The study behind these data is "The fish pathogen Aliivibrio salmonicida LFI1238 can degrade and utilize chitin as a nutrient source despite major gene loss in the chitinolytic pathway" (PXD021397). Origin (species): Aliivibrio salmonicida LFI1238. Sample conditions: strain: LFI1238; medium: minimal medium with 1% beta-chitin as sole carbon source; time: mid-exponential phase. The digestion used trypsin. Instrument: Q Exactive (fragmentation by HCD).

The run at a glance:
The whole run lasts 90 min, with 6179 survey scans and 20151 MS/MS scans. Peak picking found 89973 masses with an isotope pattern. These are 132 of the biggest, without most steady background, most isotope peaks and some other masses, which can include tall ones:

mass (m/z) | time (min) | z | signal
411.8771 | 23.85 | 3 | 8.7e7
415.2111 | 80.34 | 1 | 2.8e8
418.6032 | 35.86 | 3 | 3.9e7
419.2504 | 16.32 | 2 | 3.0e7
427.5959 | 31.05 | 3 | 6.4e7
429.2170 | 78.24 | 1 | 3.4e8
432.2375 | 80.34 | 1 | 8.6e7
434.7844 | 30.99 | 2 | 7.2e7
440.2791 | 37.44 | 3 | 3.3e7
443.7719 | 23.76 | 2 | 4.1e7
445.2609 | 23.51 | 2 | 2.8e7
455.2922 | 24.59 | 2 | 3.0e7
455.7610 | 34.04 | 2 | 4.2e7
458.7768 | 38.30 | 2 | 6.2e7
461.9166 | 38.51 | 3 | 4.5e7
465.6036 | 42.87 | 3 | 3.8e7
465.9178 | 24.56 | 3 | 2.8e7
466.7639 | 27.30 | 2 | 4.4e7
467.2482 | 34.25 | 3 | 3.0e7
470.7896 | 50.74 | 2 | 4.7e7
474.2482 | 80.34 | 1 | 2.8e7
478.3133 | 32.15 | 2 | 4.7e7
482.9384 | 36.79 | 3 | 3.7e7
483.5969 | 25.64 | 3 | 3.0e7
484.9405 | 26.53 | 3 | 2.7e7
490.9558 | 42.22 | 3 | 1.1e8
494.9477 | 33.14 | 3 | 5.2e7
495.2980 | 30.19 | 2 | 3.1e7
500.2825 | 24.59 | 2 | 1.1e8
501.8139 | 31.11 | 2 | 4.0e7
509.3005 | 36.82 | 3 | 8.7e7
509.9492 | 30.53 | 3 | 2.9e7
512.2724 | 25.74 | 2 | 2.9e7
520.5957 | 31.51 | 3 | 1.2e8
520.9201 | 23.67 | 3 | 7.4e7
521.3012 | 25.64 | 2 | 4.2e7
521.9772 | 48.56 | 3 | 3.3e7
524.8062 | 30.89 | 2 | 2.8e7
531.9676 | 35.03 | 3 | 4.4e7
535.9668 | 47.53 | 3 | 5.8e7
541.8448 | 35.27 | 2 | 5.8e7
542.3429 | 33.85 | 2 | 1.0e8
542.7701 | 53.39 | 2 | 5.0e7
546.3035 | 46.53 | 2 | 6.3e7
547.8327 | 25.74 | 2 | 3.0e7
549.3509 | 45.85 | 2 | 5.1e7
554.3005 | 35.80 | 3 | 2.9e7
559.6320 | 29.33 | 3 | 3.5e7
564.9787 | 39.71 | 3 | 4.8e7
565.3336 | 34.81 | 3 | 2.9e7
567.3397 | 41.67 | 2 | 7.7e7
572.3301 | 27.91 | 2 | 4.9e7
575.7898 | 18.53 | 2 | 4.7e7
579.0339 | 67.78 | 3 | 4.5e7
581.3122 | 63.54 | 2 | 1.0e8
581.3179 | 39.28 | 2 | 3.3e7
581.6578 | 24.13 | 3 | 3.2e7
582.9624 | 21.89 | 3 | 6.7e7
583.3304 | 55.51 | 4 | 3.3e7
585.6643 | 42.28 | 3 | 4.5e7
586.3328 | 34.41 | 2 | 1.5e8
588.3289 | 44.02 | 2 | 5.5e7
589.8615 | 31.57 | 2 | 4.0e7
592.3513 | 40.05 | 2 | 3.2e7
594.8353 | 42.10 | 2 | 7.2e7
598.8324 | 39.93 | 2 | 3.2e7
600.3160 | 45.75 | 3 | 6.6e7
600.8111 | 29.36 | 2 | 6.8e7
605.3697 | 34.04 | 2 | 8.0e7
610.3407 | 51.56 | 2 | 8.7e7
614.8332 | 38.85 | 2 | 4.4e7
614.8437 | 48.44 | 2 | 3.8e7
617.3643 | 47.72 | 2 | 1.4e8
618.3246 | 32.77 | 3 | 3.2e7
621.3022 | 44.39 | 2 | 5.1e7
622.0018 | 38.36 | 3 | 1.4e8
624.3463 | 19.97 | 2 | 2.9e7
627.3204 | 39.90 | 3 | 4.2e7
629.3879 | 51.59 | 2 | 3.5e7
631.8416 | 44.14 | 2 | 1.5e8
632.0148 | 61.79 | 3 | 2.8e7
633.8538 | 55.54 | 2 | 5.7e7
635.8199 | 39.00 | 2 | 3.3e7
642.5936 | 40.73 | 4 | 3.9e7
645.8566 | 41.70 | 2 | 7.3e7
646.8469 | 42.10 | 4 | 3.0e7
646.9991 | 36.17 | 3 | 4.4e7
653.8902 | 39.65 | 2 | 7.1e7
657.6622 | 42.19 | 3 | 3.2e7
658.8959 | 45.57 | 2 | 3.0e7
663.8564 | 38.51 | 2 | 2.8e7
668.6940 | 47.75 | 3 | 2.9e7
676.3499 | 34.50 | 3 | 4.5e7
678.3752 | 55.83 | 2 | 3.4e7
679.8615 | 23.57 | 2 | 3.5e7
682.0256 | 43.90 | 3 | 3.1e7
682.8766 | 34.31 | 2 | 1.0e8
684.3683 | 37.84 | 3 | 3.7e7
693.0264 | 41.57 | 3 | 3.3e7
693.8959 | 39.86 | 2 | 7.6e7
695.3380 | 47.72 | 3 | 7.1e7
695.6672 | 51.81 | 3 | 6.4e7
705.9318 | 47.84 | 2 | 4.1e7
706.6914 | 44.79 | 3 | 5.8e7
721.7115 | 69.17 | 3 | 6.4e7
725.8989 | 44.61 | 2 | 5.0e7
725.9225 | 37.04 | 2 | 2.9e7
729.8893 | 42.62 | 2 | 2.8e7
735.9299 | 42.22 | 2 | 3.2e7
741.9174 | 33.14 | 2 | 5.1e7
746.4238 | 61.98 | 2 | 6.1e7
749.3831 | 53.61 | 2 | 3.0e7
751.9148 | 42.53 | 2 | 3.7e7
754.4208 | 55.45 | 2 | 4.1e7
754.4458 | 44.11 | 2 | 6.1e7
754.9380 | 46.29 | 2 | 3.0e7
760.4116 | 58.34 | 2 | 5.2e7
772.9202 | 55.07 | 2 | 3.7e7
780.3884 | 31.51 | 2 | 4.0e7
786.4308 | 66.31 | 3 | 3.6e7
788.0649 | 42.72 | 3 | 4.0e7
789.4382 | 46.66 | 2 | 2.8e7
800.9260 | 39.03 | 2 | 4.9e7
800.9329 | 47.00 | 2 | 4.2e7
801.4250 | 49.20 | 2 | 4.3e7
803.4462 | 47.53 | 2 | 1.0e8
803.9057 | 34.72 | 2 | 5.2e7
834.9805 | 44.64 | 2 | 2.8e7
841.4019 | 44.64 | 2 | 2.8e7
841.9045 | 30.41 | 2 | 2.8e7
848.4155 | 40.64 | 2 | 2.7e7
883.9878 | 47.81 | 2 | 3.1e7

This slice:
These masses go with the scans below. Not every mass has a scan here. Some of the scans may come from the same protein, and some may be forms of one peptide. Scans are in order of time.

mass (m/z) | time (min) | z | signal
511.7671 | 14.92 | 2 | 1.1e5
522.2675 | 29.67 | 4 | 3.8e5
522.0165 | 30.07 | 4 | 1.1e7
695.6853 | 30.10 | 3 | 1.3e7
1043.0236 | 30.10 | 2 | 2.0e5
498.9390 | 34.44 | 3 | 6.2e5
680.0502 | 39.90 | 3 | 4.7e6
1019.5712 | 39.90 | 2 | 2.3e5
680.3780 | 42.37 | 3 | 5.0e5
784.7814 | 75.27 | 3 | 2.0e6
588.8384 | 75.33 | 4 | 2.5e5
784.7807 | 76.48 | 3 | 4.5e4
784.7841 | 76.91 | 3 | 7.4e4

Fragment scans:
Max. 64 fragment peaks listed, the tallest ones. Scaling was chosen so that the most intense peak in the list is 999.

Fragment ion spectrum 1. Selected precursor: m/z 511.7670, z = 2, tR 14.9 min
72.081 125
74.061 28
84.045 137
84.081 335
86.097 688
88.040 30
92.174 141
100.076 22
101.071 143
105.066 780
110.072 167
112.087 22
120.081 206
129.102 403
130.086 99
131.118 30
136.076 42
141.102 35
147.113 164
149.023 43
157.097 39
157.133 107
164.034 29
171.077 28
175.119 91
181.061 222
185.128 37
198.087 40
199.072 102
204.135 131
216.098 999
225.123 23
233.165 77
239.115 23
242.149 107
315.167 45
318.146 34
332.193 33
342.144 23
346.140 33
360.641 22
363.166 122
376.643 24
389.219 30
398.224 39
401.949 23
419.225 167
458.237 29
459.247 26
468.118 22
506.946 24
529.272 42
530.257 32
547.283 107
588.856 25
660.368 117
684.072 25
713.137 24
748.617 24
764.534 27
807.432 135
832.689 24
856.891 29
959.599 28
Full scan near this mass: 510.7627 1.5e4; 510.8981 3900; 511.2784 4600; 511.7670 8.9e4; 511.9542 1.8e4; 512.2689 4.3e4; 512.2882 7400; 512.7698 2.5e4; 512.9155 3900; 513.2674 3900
Interpretation: SQFLQSQGK, very strong
Protein: Bisucaberin biosynthesis protein C (bibC, B6EP94)
Peaks accounted for:
72.081 125 unknown
74.061 28 unknown
84.045 137 immonium Q-17
84.081 335 immonium K-17
86.097 688 immonium L/I
88.040 30 unknown
92.174 141 unknown
100.076 22 unknown
101.071 143 immonium Q
105.066 780 unknown
110.072 167 unknown
112.087 22 unknown
120.081 206 immonium F
129.102 403 y1-18
130.086 99 y1-17
131.118 30 unknown
136.076 42 unknown
141.102 35 unknown
147.113 164 y1
149.023 43 unknown
157.097 39 unknown
157.133 107 unknown
164.034 29 unknown
171.077 28 unknown
175.119 91 unknown
181.061 222 unknown
185.128 37 unknown
198.087 40 b2-18
199.072 102 b2-17
204.135 131 y2
216.098 999 b2
225.123 23 unknown
233.165 77 unknown
239.115 23 unknown
242.149 107 internal LQ
315.167 45 y3-17
318.146 34 unknown
332.193 33 y3
342.144 23 unknown
346.140 33 b3-17
360.641 22 unknown
363.166 122 b3
376.643 24 unknown
389.219 30 internal QFL
398.224 39 unknown
401.949 23 unknown
419.225 167 y4
458.237 29 b4-18
459.247 26 y8-18^2
468.118 22 unknown
506.946 24 unknown
529.272 42 y5-18
530.257 32 y5-17
547.283 107 y5
588.856 25 unknown
660.368 117 y6
684.072 25 unknown
713.137 24 unknown
748.617 24 unknown
764.534 27 unknown
807.432 135 y7
832.689 24 unknown
856.891 29 unknown
959.599 28 unknown

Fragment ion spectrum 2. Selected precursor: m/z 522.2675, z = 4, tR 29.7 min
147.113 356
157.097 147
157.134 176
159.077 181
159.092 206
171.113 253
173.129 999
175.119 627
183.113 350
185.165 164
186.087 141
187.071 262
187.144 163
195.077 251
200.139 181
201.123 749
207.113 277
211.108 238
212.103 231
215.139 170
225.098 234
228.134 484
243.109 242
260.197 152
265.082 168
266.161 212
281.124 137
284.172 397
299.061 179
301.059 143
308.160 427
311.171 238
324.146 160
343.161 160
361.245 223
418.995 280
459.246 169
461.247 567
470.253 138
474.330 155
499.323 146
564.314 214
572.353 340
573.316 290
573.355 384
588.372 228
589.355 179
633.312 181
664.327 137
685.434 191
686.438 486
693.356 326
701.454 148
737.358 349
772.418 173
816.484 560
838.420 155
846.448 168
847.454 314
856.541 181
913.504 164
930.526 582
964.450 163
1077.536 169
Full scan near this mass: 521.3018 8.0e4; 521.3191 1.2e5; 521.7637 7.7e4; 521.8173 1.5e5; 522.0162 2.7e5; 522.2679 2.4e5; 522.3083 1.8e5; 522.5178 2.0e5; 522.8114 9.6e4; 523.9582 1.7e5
Interpretation: NPSLSLATSHLTTEYWHK picked at isotope +1, strong
Protein: Bisucaberin biosynthesis protein C (bibC, B6EP94)
Peaks accounted for:
147.113 356 y1
157.097 147 unknown
157.134 176 unknown
159.077 181 unknown
159.092 206 immonium W
171.113 253 unknown
173.129 999 unknown
175.119 627 unknown
183.113 350 unknown
185.165 164 unknown
186.087 141 unknown
187.071 262 unknown
187.144 163 unknown
195.077 251 b2-17
200.139 181 unknown
201.123 749 unknown
207.113 277 unknown
211.108 238 unknown
212.103 231 b2
215.139 170 unknown
225.098 234 unknown
228.134 484 unknown
243.109 242 unknown
260.197 152 unknown
265.082 168 unknown
266.161 212 y2-18
281.124 137 b3-18
284.172 397 y2
299.061 179 unknown
301.059 143 unknown
308.160 427 unknown
311.171 238 unknown
324.146 160 unknown
343.161 160 unknown
361.245 223 unknown
418.995 280 unknown
459.246 169 unknown
461.247 567 unknown
470.253 138 y3
474.330 155 unknown
499.323 146 unknown
564.314 214 unknown
572.353 340 unknown
573.316 290 unknown
573.355 384 unknown
588.372 228 unknown
589.355 179 unknown
633.312 181 y4
664.327 137 unknown
685.434 191 unknown
686.438 486 unknown
693.356 326 unknown
701.454 148 unknown
737.358 349 y12^2
772.418 173 unknown
816.484 560 unknown
838.420 155 unknown
846.448 168 unknown
847.454 314 unknown
856.541 181 unknown
913.504 164 unknown
930.526 582 unknown
964.450 163 y7
1077.536 169 y8

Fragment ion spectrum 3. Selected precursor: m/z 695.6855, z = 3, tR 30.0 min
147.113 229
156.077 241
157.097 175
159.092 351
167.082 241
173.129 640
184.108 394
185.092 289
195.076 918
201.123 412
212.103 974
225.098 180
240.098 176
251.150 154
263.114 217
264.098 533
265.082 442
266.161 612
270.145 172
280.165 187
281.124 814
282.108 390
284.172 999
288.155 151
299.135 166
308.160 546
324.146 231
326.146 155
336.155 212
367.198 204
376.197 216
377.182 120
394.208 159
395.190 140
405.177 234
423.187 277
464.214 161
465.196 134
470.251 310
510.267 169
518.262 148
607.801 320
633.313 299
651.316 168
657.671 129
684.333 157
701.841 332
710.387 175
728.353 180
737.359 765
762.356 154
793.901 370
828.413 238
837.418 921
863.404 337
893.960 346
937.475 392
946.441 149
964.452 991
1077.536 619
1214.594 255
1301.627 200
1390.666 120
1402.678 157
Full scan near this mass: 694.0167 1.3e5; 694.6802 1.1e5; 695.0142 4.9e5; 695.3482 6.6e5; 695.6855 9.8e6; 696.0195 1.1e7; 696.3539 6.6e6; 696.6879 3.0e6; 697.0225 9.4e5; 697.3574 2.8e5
Interpretation: NPSLSLATSHLTTEYWHK, very strong
Protein: Bisucaberin biosynthesis protein C (bibC, B6EP94)
Peaks accounted for:
147.113 229 y1
156.077 241 unknown
157.097 175 internal PS-28
159.092 351 immonium W
167.082 241 internal PS-18
173.129 640 internal SL-28
184.108 394 a2
185.092 289 internal PS
195.076 918 b2-17
201.123 412 internal SL
212.103 974 b2
225.098 180 internal SH
240.098 176 unknown
251.150 154 internal HL
263.114 217 unknown
264.098 533 unknown
265.082 442 unknown
266.161 612 y2-18
270.145 172 internal SLS-18
280.165 187 unknown
281.124 814 b3-18
282.108 390 b3-17
284.172 999 y2
288.155 151 internal SLS
299.135 166 b3
308.160 546 unknown
324.146 231 internal WH
326.146 155 internal TSH
336.155 212 unknown
367.198 204 unknown
376.197 216 unknown
377.182 120 unknown
394.208 159 b4-18
395.190 140 b4-17
405.177 234 unknown
423.187 277 unknown
464.214 161 unknown
465.196 134 unknown
470.251 310 y3
510.267 169 unknown
518.262 148 unknown
607.801 320 y9^2
633.313 299 y4
651.316 168 y10^2
657.671 129 y17^3
684.333 157 unknown
701.841 332 y11^2
710.387 175 unknown
728.353 180 y12-18^2
737.359 765 y12^2
762.356 154 y5
793.901 370 y13^2
828.413 238 y14-18^2
837.418 921 y14^2
863.404 337 y6
893.960 346 y15^2
937.475 392 y16^2
946.441 149 y7-18
964.452 991 y7
1077.536 619 y8
1214.594 255 y9
1301.627 200 y10
1390.666 120 unknown
1402.678 157 y11

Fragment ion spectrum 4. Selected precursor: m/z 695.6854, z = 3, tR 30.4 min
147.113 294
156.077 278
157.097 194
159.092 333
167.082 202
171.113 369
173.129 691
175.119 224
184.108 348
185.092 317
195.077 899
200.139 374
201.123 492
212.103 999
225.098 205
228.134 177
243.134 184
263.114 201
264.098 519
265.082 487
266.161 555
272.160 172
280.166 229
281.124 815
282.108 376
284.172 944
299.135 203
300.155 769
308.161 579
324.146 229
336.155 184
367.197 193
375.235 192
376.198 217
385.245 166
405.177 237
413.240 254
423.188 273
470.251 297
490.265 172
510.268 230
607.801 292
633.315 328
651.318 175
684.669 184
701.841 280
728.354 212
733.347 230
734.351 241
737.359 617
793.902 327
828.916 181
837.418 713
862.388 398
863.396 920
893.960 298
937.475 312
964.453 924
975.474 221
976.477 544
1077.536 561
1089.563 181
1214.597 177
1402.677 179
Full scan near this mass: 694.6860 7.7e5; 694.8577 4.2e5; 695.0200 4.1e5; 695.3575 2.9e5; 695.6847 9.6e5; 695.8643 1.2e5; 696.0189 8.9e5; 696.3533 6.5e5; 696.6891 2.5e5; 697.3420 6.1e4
The same precursor as scan 3 and at about the same time. The peaks in common include that scan's y10^2, y11, y11^2, y12^2, y13^2, y14^2, y15^2 and y16^2.
Interpretation: NPSLSLATSHLTTEYWHK, very strong
Protein: Bisucaberin biosynthesis protein C (bibC, B6EP94)
Peaks accounted for:
147.113 294 y1
156.077 278 unknown
157.097 194 internal PS-28
159.092 333 immonium W
167.082 202 internal PS-18
171.113 369 unknown
173.129 691 internal SL-28
175.119 224 unknown
184.108 348 a2
185.092 317 internal PS
195.077 899 b2-17
200.139 374 unknown
201.123 492 internal SL
212.103 999 b2
225.098 205 internal SH
228.134 177 unknown
243.134 184 unknown
263.114 201 unknown
264.098 519 unknown
265.082 487 unknown
266.161 555 y2-18
272.160 172 internal SLA
280.166 229 unknown
281.124 815 b3-18
282.108 376 b3-17
284.172 944 y2
299.135 203 b3
300.155 769 unknown
308.161 579 unknown
324.146 229 internal WH
336.155 184 unknown
367.197 193 unknown
375.235 192 unknown
376.198 217 unknown
385.245 166 internal LSLA
405.177 237 unknown
413.240 254 unknown
423.188 273 unknown
470.251 297 y3
490.265 172 unknown
510.268 230 unknown
607.801 292 y9^2
633.315 328 y4
651.318 175 y10^2
684.669 184 unknown
701.841 280 y11^2
728.354 212 y12-18^2
733.347 230 unknown
734.351 241 unknown
737.359 617 y12^2
793.902 327 y13^2
828.916 181 unknown
837.418 713 y14^2
862.388 398 unknown
863.396 920 unknown
893.960 298 y15^2
937.475 312 y16^2
964.453 924 y7
975.474 221 unknown
976.477 544 unknown
1077.536 561 y8
1089.563 181 unknown
1214.597 177 y9
1402.677 179 y11

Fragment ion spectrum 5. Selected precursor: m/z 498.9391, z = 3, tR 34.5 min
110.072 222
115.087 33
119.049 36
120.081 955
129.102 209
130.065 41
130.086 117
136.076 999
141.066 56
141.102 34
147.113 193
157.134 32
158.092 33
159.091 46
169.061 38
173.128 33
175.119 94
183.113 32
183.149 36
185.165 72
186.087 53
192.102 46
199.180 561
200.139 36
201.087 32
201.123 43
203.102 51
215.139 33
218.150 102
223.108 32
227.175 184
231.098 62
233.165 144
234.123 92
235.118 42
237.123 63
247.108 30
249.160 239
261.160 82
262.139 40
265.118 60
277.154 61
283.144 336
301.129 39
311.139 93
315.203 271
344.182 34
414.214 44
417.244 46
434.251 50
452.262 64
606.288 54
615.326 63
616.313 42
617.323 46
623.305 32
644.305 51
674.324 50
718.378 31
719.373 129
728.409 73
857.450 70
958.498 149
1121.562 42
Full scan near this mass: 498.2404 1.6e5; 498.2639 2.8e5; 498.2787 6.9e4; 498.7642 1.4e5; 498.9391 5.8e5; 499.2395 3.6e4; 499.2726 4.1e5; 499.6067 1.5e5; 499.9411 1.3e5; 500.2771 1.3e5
Interpretation: ILFYTELYHPAK, very strong
Protein: Bisucaberin biosynthesis protein C (bibC, B6EP94)
Peaks accounted for:
110.072 222 immonium H
115.087 33 unknown
119.049 36 unknown
120.081 955 immonium F
129.102 209 y1-18
130.065 41 unknown
130.086 117 y1-17
136.076 999 immonium Y
141.066 56 unknown
141.102 34 unknown
147.113 193 y1
157.134 32 unknown
158.092 33 unknown
159.091 46 unknown
169.061 38 unknown
173.128 33 unknown
175.119 94 unknown
183.113 32 unknown
183.149 36 unknown
185.165 72 unknown
186.087 53 unknown
192.102 46 unknown
199.180 561 a2
200.139 36 y2-18
201.087 32 unknown
201.123 43 y2-17
203.102 51 internal TE-28
215.139 33 unknown
218.150 102 y2
223.108 32 unknown
227.175 184 b2
231.098 62 internal TE
233.165 144 internal LF-28
234.123 92 unknown
235.118 42 internal HP
237.123 63 internal YT-28
247.108 30 internal YT-18
249.160 239 internal LY-28
261.160 82 internal LF
262.139 40 unknown
265.118 60 internal YT
277.154 61 internal LY
283.144 336 internal FY-28
301.129 39 internal YH
311.139 93 internal FY
315.203 271 y3
344.182 34 internal TEL
414.214 44 internal LYH
417.244 46 unknown
434.251 50 y4-18
452.262 64 y4
606.288 54 unknown
615.326 63 y5
616.313 42 unknown
617.323 46 unknown
623.305 32 unknown
644.305 51 unknown
674.324 50 unknown
718.378 31 unknown
719.373 129 unknown
728.409 73 y6
857.450 70 y7
958.498 149 y8
1121.562 42 y9

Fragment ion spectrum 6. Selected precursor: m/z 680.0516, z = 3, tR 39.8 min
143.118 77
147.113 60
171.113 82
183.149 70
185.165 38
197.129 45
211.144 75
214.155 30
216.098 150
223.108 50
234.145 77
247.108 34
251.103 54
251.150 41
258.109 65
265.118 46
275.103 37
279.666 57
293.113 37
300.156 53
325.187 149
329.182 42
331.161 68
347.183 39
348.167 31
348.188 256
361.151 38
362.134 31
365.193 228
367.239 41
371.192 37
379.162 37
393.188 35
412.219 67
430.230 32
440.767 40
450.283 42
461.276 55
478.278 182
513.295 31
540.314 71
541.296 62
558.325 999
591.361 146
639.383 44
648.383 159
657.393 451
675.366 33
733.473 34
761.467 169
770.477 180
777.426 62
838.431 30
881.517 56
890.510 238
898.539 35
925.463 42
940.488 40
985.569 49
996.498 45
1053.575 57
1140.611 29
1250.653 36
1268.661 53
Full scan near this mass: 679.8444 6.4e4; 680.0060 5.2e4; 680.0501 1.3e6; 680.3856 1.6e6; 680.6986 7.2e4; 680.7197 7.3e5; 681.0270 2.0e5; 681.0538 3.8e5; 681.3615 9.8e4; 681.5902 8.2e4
Interpretation: LNHLIGIEYSQIVPLNSK, very strong
Protein: Bisucaberin biosynthesis protein C (bibC, B6EP94)
Peaks accounted for:
143.118 77 unknown
147.113 60 y1
171.113 82 unknown
183.149 70 internal PL-28
185.165 38 unknown
197.129 45 internal VP
211.144 75 internal PL
214.155 30 unknown
216.098 150 internal SQ
223.108 50 internal YS-28
234.145 77 y2
247.108 34 unknown
251.103 54 internal YS
251.150 41 internal HL
258.109 65 unknown
265.118 46 internal EY-28
275.103 37 internal EY-18
279.666 57 y5^2
293.113 37 internal EY
300.156 53 unknown
325.187 149 internal PLN
329.182 42 internal SQI
331.161 68 y3-17
347.183 39 b3-18
348.167 31 b3-17
348.188 256 y3
361.151 38 internal YSQ-18
362.134 31 unknown
365.193 228 b3
367.239 41 unknown
371.192 37 unknown
379.162 37 internal YSQ
393.188 35 unknown
412.219 67 internal PLNS
430.230 32 unknown
440.767 40 y8-18^2
450.283 42 a4
461.276 55 y4
478.278 182 b4
513.295 31 unknown
540.314 71 y5-18
541.296 62 y5-17
558.325 999 y5
591.361 146 b5
639.383 44 y6-18
648.383 159 b6
657.393 451 y6
675.366 33 unknown
733.473 34 a7
761.467 169 b7
770.477 180 y7
777.426 62 unknown
838.431 30 unknown
881.517 56 y8-17
890.510 238 b8
898.539 35 y8
925.463 42 unknown
940.488 40 unknown
985.569 49 y9
996.498 45 unknown
1053.575 57 b9
1140.611 29 b10
1250.653 36 b11-18
1268.661 53 b11
Further peaks fit a co-eluting peptide: IGEAIFKDGIASYDNSVIK/3 at m/z 680.69, with 171.113: b2, 300.156: b3, 371.192: b4, 675.366: y6, 838.431: y7, 925.463: y8, 996.498: y9

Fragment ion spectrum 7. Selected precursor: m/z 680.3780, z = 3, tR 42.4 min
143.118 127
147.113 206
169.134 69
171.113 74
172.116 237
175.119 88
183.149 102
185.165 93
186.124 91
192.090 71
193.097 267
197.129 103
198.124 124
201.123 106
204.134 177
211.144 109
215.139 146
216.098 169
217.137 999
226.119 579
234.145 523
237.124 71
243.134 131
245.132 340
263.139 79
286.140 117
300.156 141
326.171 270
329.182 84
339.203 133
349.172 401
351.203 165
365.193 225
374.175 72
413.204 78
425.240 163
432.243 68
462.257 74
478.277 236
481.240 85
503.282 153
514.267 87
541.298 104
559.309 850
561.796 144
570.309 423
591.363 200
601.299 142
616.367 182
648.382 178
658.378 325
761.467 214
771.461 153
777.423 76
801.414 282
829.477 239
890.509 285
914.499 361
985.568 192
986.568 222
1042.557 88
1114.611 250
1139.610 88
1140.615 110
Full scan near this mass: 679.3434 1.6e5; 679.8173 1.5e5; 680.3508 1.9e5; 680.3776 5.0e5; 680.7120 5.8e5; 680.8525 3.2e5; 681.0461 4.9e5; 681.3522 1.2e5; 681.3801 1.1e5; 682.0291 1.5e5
Compared with scan 6, the neutral mass is about 0.98 Da heavier. Shared peaks include scan 6's b4, b5, b6, b7, b8, b10, y1 and y2. Shifted by that mass: that scan's y3 to 349.172, y4 to 462.257, y5 to 559.309, y6 to 658.378, y7 to 771.461.
Interpretation: LNHLIGIEYSQIVPLN(+0.98)SK, very strong
Protein: Bisucaberin biosynthesis protein C (bibC, B6EP94)
Peaks accounted for:
143.118 127 unknown
147.113 206 y1
169.134 69 unknown
171.113 74 unknown
172.116 237 unknown
175.119 88 unknown
183.149 102 unknown
185.165 93 unknown
186.124 91 unknown
192.090 71 unknown
193.097 267 unknown
197.129 103 unknown
198.124 124 unknown
201.123 106 unknown
204.134 177 unknown
211.144 109 unknown
215.139 146 unknown
216.098 169 unknown
217.137 999 unknown
226.119 579 unknown
234.145 523 y2
237.124 71 unknown
243.134 131 unknown
245.132 340 unknown
263.139 79 unknown
286.140 117 unknown
300.156 141 internal GIE
326.171 270 internal PLN(+0.98)
329.182 84 internal SQI
339.203 133 unknown
349.172 401 y3
351.203 165 unknown
365.193 225 b3
374.175 72 unknown
413.204 78 internal PLN(+0.98)S
425.240 163 internal VPLN(+0.98)
432.243 68 unknown
462.257 74 y4
478.277 236 b4
481.240 85 unknown
503.282 153 unknown
514.267 87 unknown
541.298 104 y5-18
559.309 850 y5
561.796 144 b10-18^2
570.309 423 unknown
591.363 200 b5
601.299 142 unknown
616.367 182 unknown
648.382 178 b6
658.378 325 y6
761.467 214 b7
771.461 153 y7
777.423 76 unknown
801.414 282 unknown
829.477 239 unknown
890.509 285 b8
914.499 361 unknown
985.568 192 unknown
986.568 222 unknown
1042.557 88 unknown
1114.611 250 unknown
1139.610 88 unknown
1140.615 110 b10

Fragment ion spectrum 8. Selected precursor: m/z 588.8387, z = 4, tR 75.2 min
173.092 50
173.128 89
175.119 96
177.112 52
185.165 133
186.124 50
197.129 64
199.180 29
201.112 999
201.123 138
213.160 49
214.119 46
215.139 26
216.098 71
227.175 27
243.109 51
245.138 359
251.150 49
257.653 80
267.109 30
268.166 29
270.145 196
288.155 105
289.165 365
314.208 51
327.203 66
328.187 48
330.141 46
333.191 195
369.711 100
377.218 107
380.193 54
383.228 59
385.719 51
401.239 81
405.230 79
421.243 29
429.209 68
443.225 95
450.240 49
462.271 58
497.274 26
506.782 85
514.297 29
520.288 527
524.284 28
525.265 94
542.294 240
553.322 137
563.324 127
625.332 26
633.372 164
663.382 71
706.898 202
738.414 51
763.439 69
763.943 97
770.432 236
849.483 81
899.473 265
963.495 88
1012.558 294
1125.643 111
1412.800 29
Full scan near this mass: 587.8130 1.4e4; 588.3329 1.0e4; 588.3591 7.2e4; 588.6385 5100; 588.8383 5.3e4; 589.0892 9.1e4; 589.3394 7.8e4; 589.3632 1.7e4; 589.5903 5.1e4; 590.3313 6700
Interpretation: LSQNVITAISSLILEHLPFTR, very strong
Protein: Bisucaberin biosynthesis protein C (bibC, B6EP94)
Peaks accounted for:
173.092 50 internal TA
173.128 89 a2
175.119 96 y1
177.112 52 unknown
185.165 133 internal VI-28
186.124 50 internal NV-28
197.129 64 internal IT-18
199.180 29 internal LI-28
201.112 999 unknown
201.123 138 b2
213.160 49 internal VI
214.119 46 internal NV
215.139 26 internal IT
216.098 71 internal SQ
227.175 27 internal LI
243.109 51 internal QN
245.138 359 unknown
251.150 49 internal HL
257.653 80 unknown
267.109 30 internal EH
268.166 29 unknown
270.145 196 internal ISS-18
288.155 105 internal ISS
289.165 365 unknown
314.208 51 internal VIT
327.203 66 internal NVI
328.187 48 unknown
330.141 46 internal SQN
333.191 195 unknown
369.711 100 unknown
377.218 107 unknown
380.193 54 internal LEH
383.228 59 unknown
385.719 51 y6^2
401.239 81 internal ISSL
405.230 79 unknown
421.243 29 unknown
429.209 68 internal SQNV
443.225 95 b4
450.240 49 y7^2
462.271 58 unknown
497.274 26 unknown
506.782 85 y8^2
514.297 29 a5
520.288 527 y4
524.284 28 b5-18
525.265 94 b5-17
542.294 240 b5
553.322 137 unknown
563.324 127 y9^2
625.332 26 unknown
633.372 164 y5
663.382 71 y11^2
706.898 202 y12^2
738.414 51 b7-18
763.439 69 y13^2
763.943 97 y13^2 isotope
770.432 236 y6
849.483 81 y15^2
899.473 265 y7
963.495 88 unknown
1012.558 294 y8
1125.643 111 y9
1412.800 29 y12

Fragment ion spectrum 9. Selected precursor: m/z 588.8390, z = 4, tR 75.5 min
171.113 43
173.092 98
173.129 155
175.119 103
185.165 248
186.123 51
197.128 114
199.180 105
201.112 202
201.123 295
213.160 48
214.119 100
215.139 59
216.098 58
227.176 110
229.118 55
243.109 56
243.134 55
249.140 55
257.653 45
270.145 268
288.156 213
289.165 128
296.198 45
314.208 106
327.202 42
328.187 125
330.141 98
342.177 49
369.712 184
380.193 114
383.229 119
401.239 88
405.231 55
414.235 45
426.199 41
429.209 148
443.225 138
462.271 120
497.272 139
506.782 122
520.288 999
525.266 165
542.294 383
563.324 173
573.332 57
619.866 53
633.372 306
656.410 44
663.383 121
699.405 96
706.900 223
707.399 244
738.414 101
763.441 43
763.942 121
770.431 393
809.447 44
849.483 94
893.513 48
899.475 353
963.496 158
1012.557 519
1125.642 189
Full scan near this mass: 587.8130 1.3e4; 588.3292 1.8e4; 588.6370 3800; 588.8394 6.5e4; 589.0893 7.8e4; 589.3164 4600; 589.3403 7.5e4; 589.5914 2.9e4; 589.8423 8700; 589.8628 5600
The same precursor as scan 8 and at about the same time. Shared peaks include scan 8's y8, y8^2, y9, y9^2, y11^2, y12^2, y13^2 and y15^2.
Interpretation: LSQNVITAISSLILEHLPFTR, very strong
Protein: Bisucaberin biosynthesis protein C (bibC, B6EP94)
Peaks accounted for:
171.113 43 unknown
173.092 98 internal TA
173.129 155 a2
175.119 103 y1
185.165 248 internal VI-28
186.123 51 internal NV-28
197.128 114 internal IT-18
199.180 105 internal LI-28
201.112 202 unknown
201.123 295 b2
213.160 48 internal VI
214.119 100 internal NV
215.139 59 internal IT
216.098 58 internal SQ
227.176 110 internal LI
229.118 55 unknown
243.109 56 internal QN
243.134 55 internal LE
249.140 55 unknown
257.653 45 unknown
270.145 268 internal ISS-18
288.156 213 internal ISS
289.165 128 unknown
296.198 45 internal VIT-18
314.208 106 internal VIT
327.202 42 internal NVI
328.187 125 unknown
330.141 98 internal SQN
342.177 49 internal QNV
369.712 184 unknown
380.193 114 internal LEH
383.229 119 unknown
401.239 88 internal ISSL
405.231 55 unknown
414.235 45 unknown
426.199 41 b4-17
429.209 148 internal SQNV
443.225 138 b4
462.271 120 unknown
497.272 139 unknown
506.782 122 y8^2
520.288 999 y4
525.266 165 b5-17
542.294 383 b5
563.324 173 y9^2
573.332 57 unknown
619.866 53 y10^2
633.372 306 y5
656.410 44 unknown
663.383 121 y11^2
699.405 96 unknown
706.900 223 y12^2
707.399 244 y12^2 isotope
738.414 101 b7-18
763.441 43 y13^2
763.942 121 unknown
770.431 393 y6
809.447 44 b8-18
849.483 94 y15^2
893.513 48 unknown
899.475 353 y7
963.496 158 unknown
1012.557 519 y8
1125.642 189 y9

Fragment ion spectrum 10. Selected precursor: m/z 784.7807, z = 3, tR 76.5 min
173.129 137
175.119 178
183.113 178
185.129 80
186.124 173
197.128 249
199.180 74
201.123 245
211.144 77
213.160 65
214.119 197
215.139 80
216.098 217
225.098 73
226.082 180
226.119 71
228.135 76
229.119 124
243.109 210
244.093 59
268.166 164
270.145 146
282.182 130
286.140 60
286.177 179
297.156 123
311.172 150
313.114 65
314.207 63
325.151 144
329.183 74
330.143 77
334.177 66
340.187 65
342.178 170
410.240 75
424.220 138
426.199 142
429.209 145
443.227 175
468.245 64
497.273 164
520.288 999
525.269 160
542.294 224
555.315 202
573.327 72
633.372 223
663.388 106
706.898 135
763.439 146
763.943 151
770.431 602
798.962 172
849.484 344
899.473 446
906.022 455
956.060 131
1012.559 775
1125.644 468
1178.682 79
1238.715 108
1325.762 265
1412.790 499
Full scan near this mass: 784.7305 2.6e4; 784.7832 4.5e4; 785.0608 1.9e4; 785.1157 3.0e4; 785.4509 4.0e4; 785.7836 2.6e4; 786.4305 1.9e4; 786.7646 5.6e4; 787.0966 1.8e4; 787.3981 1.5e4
Same neutral mass as scan 8, in a different charge state. The peaks in common include scan 8's y7, y8, y9, y11^2, y12, y12^2, y13^2 and y15^2.
Interpretation: LSQNVITAISSLILEHLPFTR, very strong
Protein: Bisucaberin biosynthesis protein C (bibC, B6EP94)
Peaks accounted for:
173.129 137 a2
175.119 178 y1
183.113 178 b2-18
185.129 80 internal AI
186.124 173 internal NV-28
197.128 249 internal IT-18
199.180 74 unknown
201.123 245 b2
211.144 77 internal LP
213.160 65 internal VI
214.119 197 internal NV
215.139 80 internal IT
216.098 217 internal SQ
225.098 73 unknown
226.082 180 unknown
226.119 71 unknown
228.135 76 unknown
229.119 124 unknown
243.109 210 internal QN
244.093 59 unknown
268.166 164 internal ITA-18
270.145 146 unknown
282.182 130 unknown
286.140 60 unknown
286.177 179 internal ITA
297.156 123 unknown
311.172 150 b3-18
313.114 65 unknown
314.207 63 internal VIT
325.151 144 unknown
329.183 74 b3
330.143 77 internal SQN
334.177 66 unknown
340.187 65 unknown
342.178 170 internal QNV
410.240 75 unknown
424.220 138 unknown
426.199 142 b4-17
429.209 145 internal SQNV
443.227 175 b4
468.245 64 unknown
497.273 164 unknown
520.288 999 y4
525.269 160 b5-17
542.294 224 b5
555.315 202 unknown
573.327 72 unknown
633.372 223 y5
663.388 106 y11^2
706.898 135 y12^2
763.439 146 y13^2
763.943 151 y13^2 isotope
770.431 602 y6
798.962 172 y14^2
849.484 344 y15^2
899.473 446 y7
906.022 455 y16^2
956.060 131 unknown
1012.559 775 y8
1125.644 468 y9
1178.682 79 unknown
1238.715 108 unknown
1325.762 265 y11
1412.790 499 y12

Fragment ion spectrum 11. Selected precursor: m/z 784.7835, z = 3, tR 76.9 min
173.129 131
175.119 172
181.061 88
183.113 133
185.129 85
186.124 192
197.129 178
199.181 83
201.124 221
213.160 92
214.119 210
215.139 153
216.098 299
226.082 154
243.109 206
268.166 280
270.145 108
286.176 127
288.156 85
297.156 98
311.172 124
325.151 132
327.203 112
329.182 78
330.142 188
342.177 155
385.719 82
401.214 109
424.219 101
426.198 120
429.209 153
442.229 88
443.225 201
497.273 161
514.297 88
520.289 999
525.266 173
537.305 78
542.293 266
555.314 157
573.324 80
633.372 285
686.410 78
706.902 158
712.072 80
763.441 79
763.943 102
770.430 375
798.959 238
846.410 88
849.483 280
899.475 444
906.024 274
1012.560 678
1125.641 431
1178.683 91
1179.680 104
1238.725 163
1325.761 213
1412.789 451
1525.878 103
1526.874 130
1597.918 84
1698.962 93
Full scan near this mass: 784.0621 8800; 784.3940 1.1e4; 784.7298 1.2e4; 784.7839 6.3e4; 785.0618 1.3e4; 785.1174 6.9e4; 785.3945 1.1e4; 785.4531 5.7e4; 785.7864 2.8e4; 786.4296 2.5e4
The same neutral mass as scan 9, in a different charge state. The peaks in common include that scan's y5, y6, y7, y8, y9, y12^2, y13^2 and y15^2.
Interpretation: LSQNVITAISSLILEHLPFTR, very strong
Protein: Bisucaberin biosynthesis protein C (bibC, B6EP94)
Peaks accounted for:
173.129 131 a2
175.119 172 y1
181.061 88 unknown
183.113 133 b2-18
185.129 85 internal AI
186.124 192 internal NV-28
197.129 178 internal IT-18
199.181 83 unknown
201.124 221 b2
213.160 92 internal VI
214.119 210 internal NV
215.139 153 internal IT
216.098 299 internal SQ
226.082 154 unknown
243.109 206 internal QN
268.166 280 internal ITA-18
270.145 108 internal ISS-18
286.176 127 internal ITA
288.156 85 internal ISS
297.156 98 unknown
311.172 124 b3-18
325.151 132 unknown
327.203 112 internal NVI
329.182 78 b3
330.142 188 internal SQN
342.177 155 internal QNV
385.719 82 y6^2
401.214 109 unknown
424.219 101 unknown
426.198 120 b4-17
429.209 153 internal SQNV
442.229 88 unknown
443.225 201 b4
497.273 161 unknown
514.297 88 a5
520.289 999 y4
525.266 173 b5-17
537.305 78 unknown
542.293 266 b5
555.314 157 unknown
573.324 80 unknown
633.372 285 y5
686.410 78 unknown
706.902 158 y12^2
712.072 80 unknown
763.441 79 y13^2
763.943 102 y13^2 isotope
770.430 375 y6
798.959 238 y14^2
846.410 88 unknown
849.483 280 y15^2
899.475 444 y7
906.024 274 y16^2
1012.560 678 y8
1125.641 431 y9
1178.683 91 unknown
1179.680 104 unknown
1238.725 163 y10
1325.761 213 y11
1412.789 451 y12
1525.878 103 y13
1526.874 130 y13 isotope
1597.918 84 unknown
1698.962 93 unknown

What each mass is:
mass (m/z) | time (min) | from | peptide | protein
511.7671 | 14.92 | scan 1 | SQFLQSQGK | bibC
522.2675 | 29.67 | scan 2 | NPSLSLATSHLTTEYWHK picked at isotope +1 | bibC
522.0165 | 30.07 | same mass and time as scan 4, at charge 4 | NPSLSLATSHLTTEYWHK | bibC
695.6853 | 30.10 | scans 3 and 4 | NPSLSLATSHLTTEYWHK | bibC
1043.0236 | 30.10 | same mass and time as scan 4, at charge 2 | NPSLSLATSHLTTEYWHK | bibC
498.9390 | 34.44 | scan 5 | ILFYTELYHPAK | bibC
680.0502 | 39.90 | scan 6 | LNHLIGIEYSQIVPLNSK | bibC
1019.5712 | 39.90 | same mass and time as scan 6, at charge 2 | LNHLIGIEYSQIVPLNSK | bibC
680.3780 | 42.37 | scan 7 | LNHLIGIEYSQIVPLN(+0.98)SK | bibC
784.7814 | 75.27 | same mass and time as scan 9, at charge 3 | LSQNVITAISSLILEHLPFTR | bibC
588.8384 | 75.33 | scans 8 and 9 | LSQNVITAISSLILEHLPFTR | bibC
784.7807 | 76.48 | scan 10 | LSQNVITAISSLILEHLPFTR | bibC
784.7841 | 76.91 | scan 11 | LSQNVITAISSLILEHLPFTR | bibC

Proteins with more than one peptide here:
- Scans 1, 2, 3, 4, 5, 6, 7, 8, 9, 10 and 11: 5 peptides of Bisucaberin biosynthesis protein C (bibC, B6EP94). These scans cover residues 86-97, 127-147, 162-179, 189-197 and 207-224 of its 819 residues.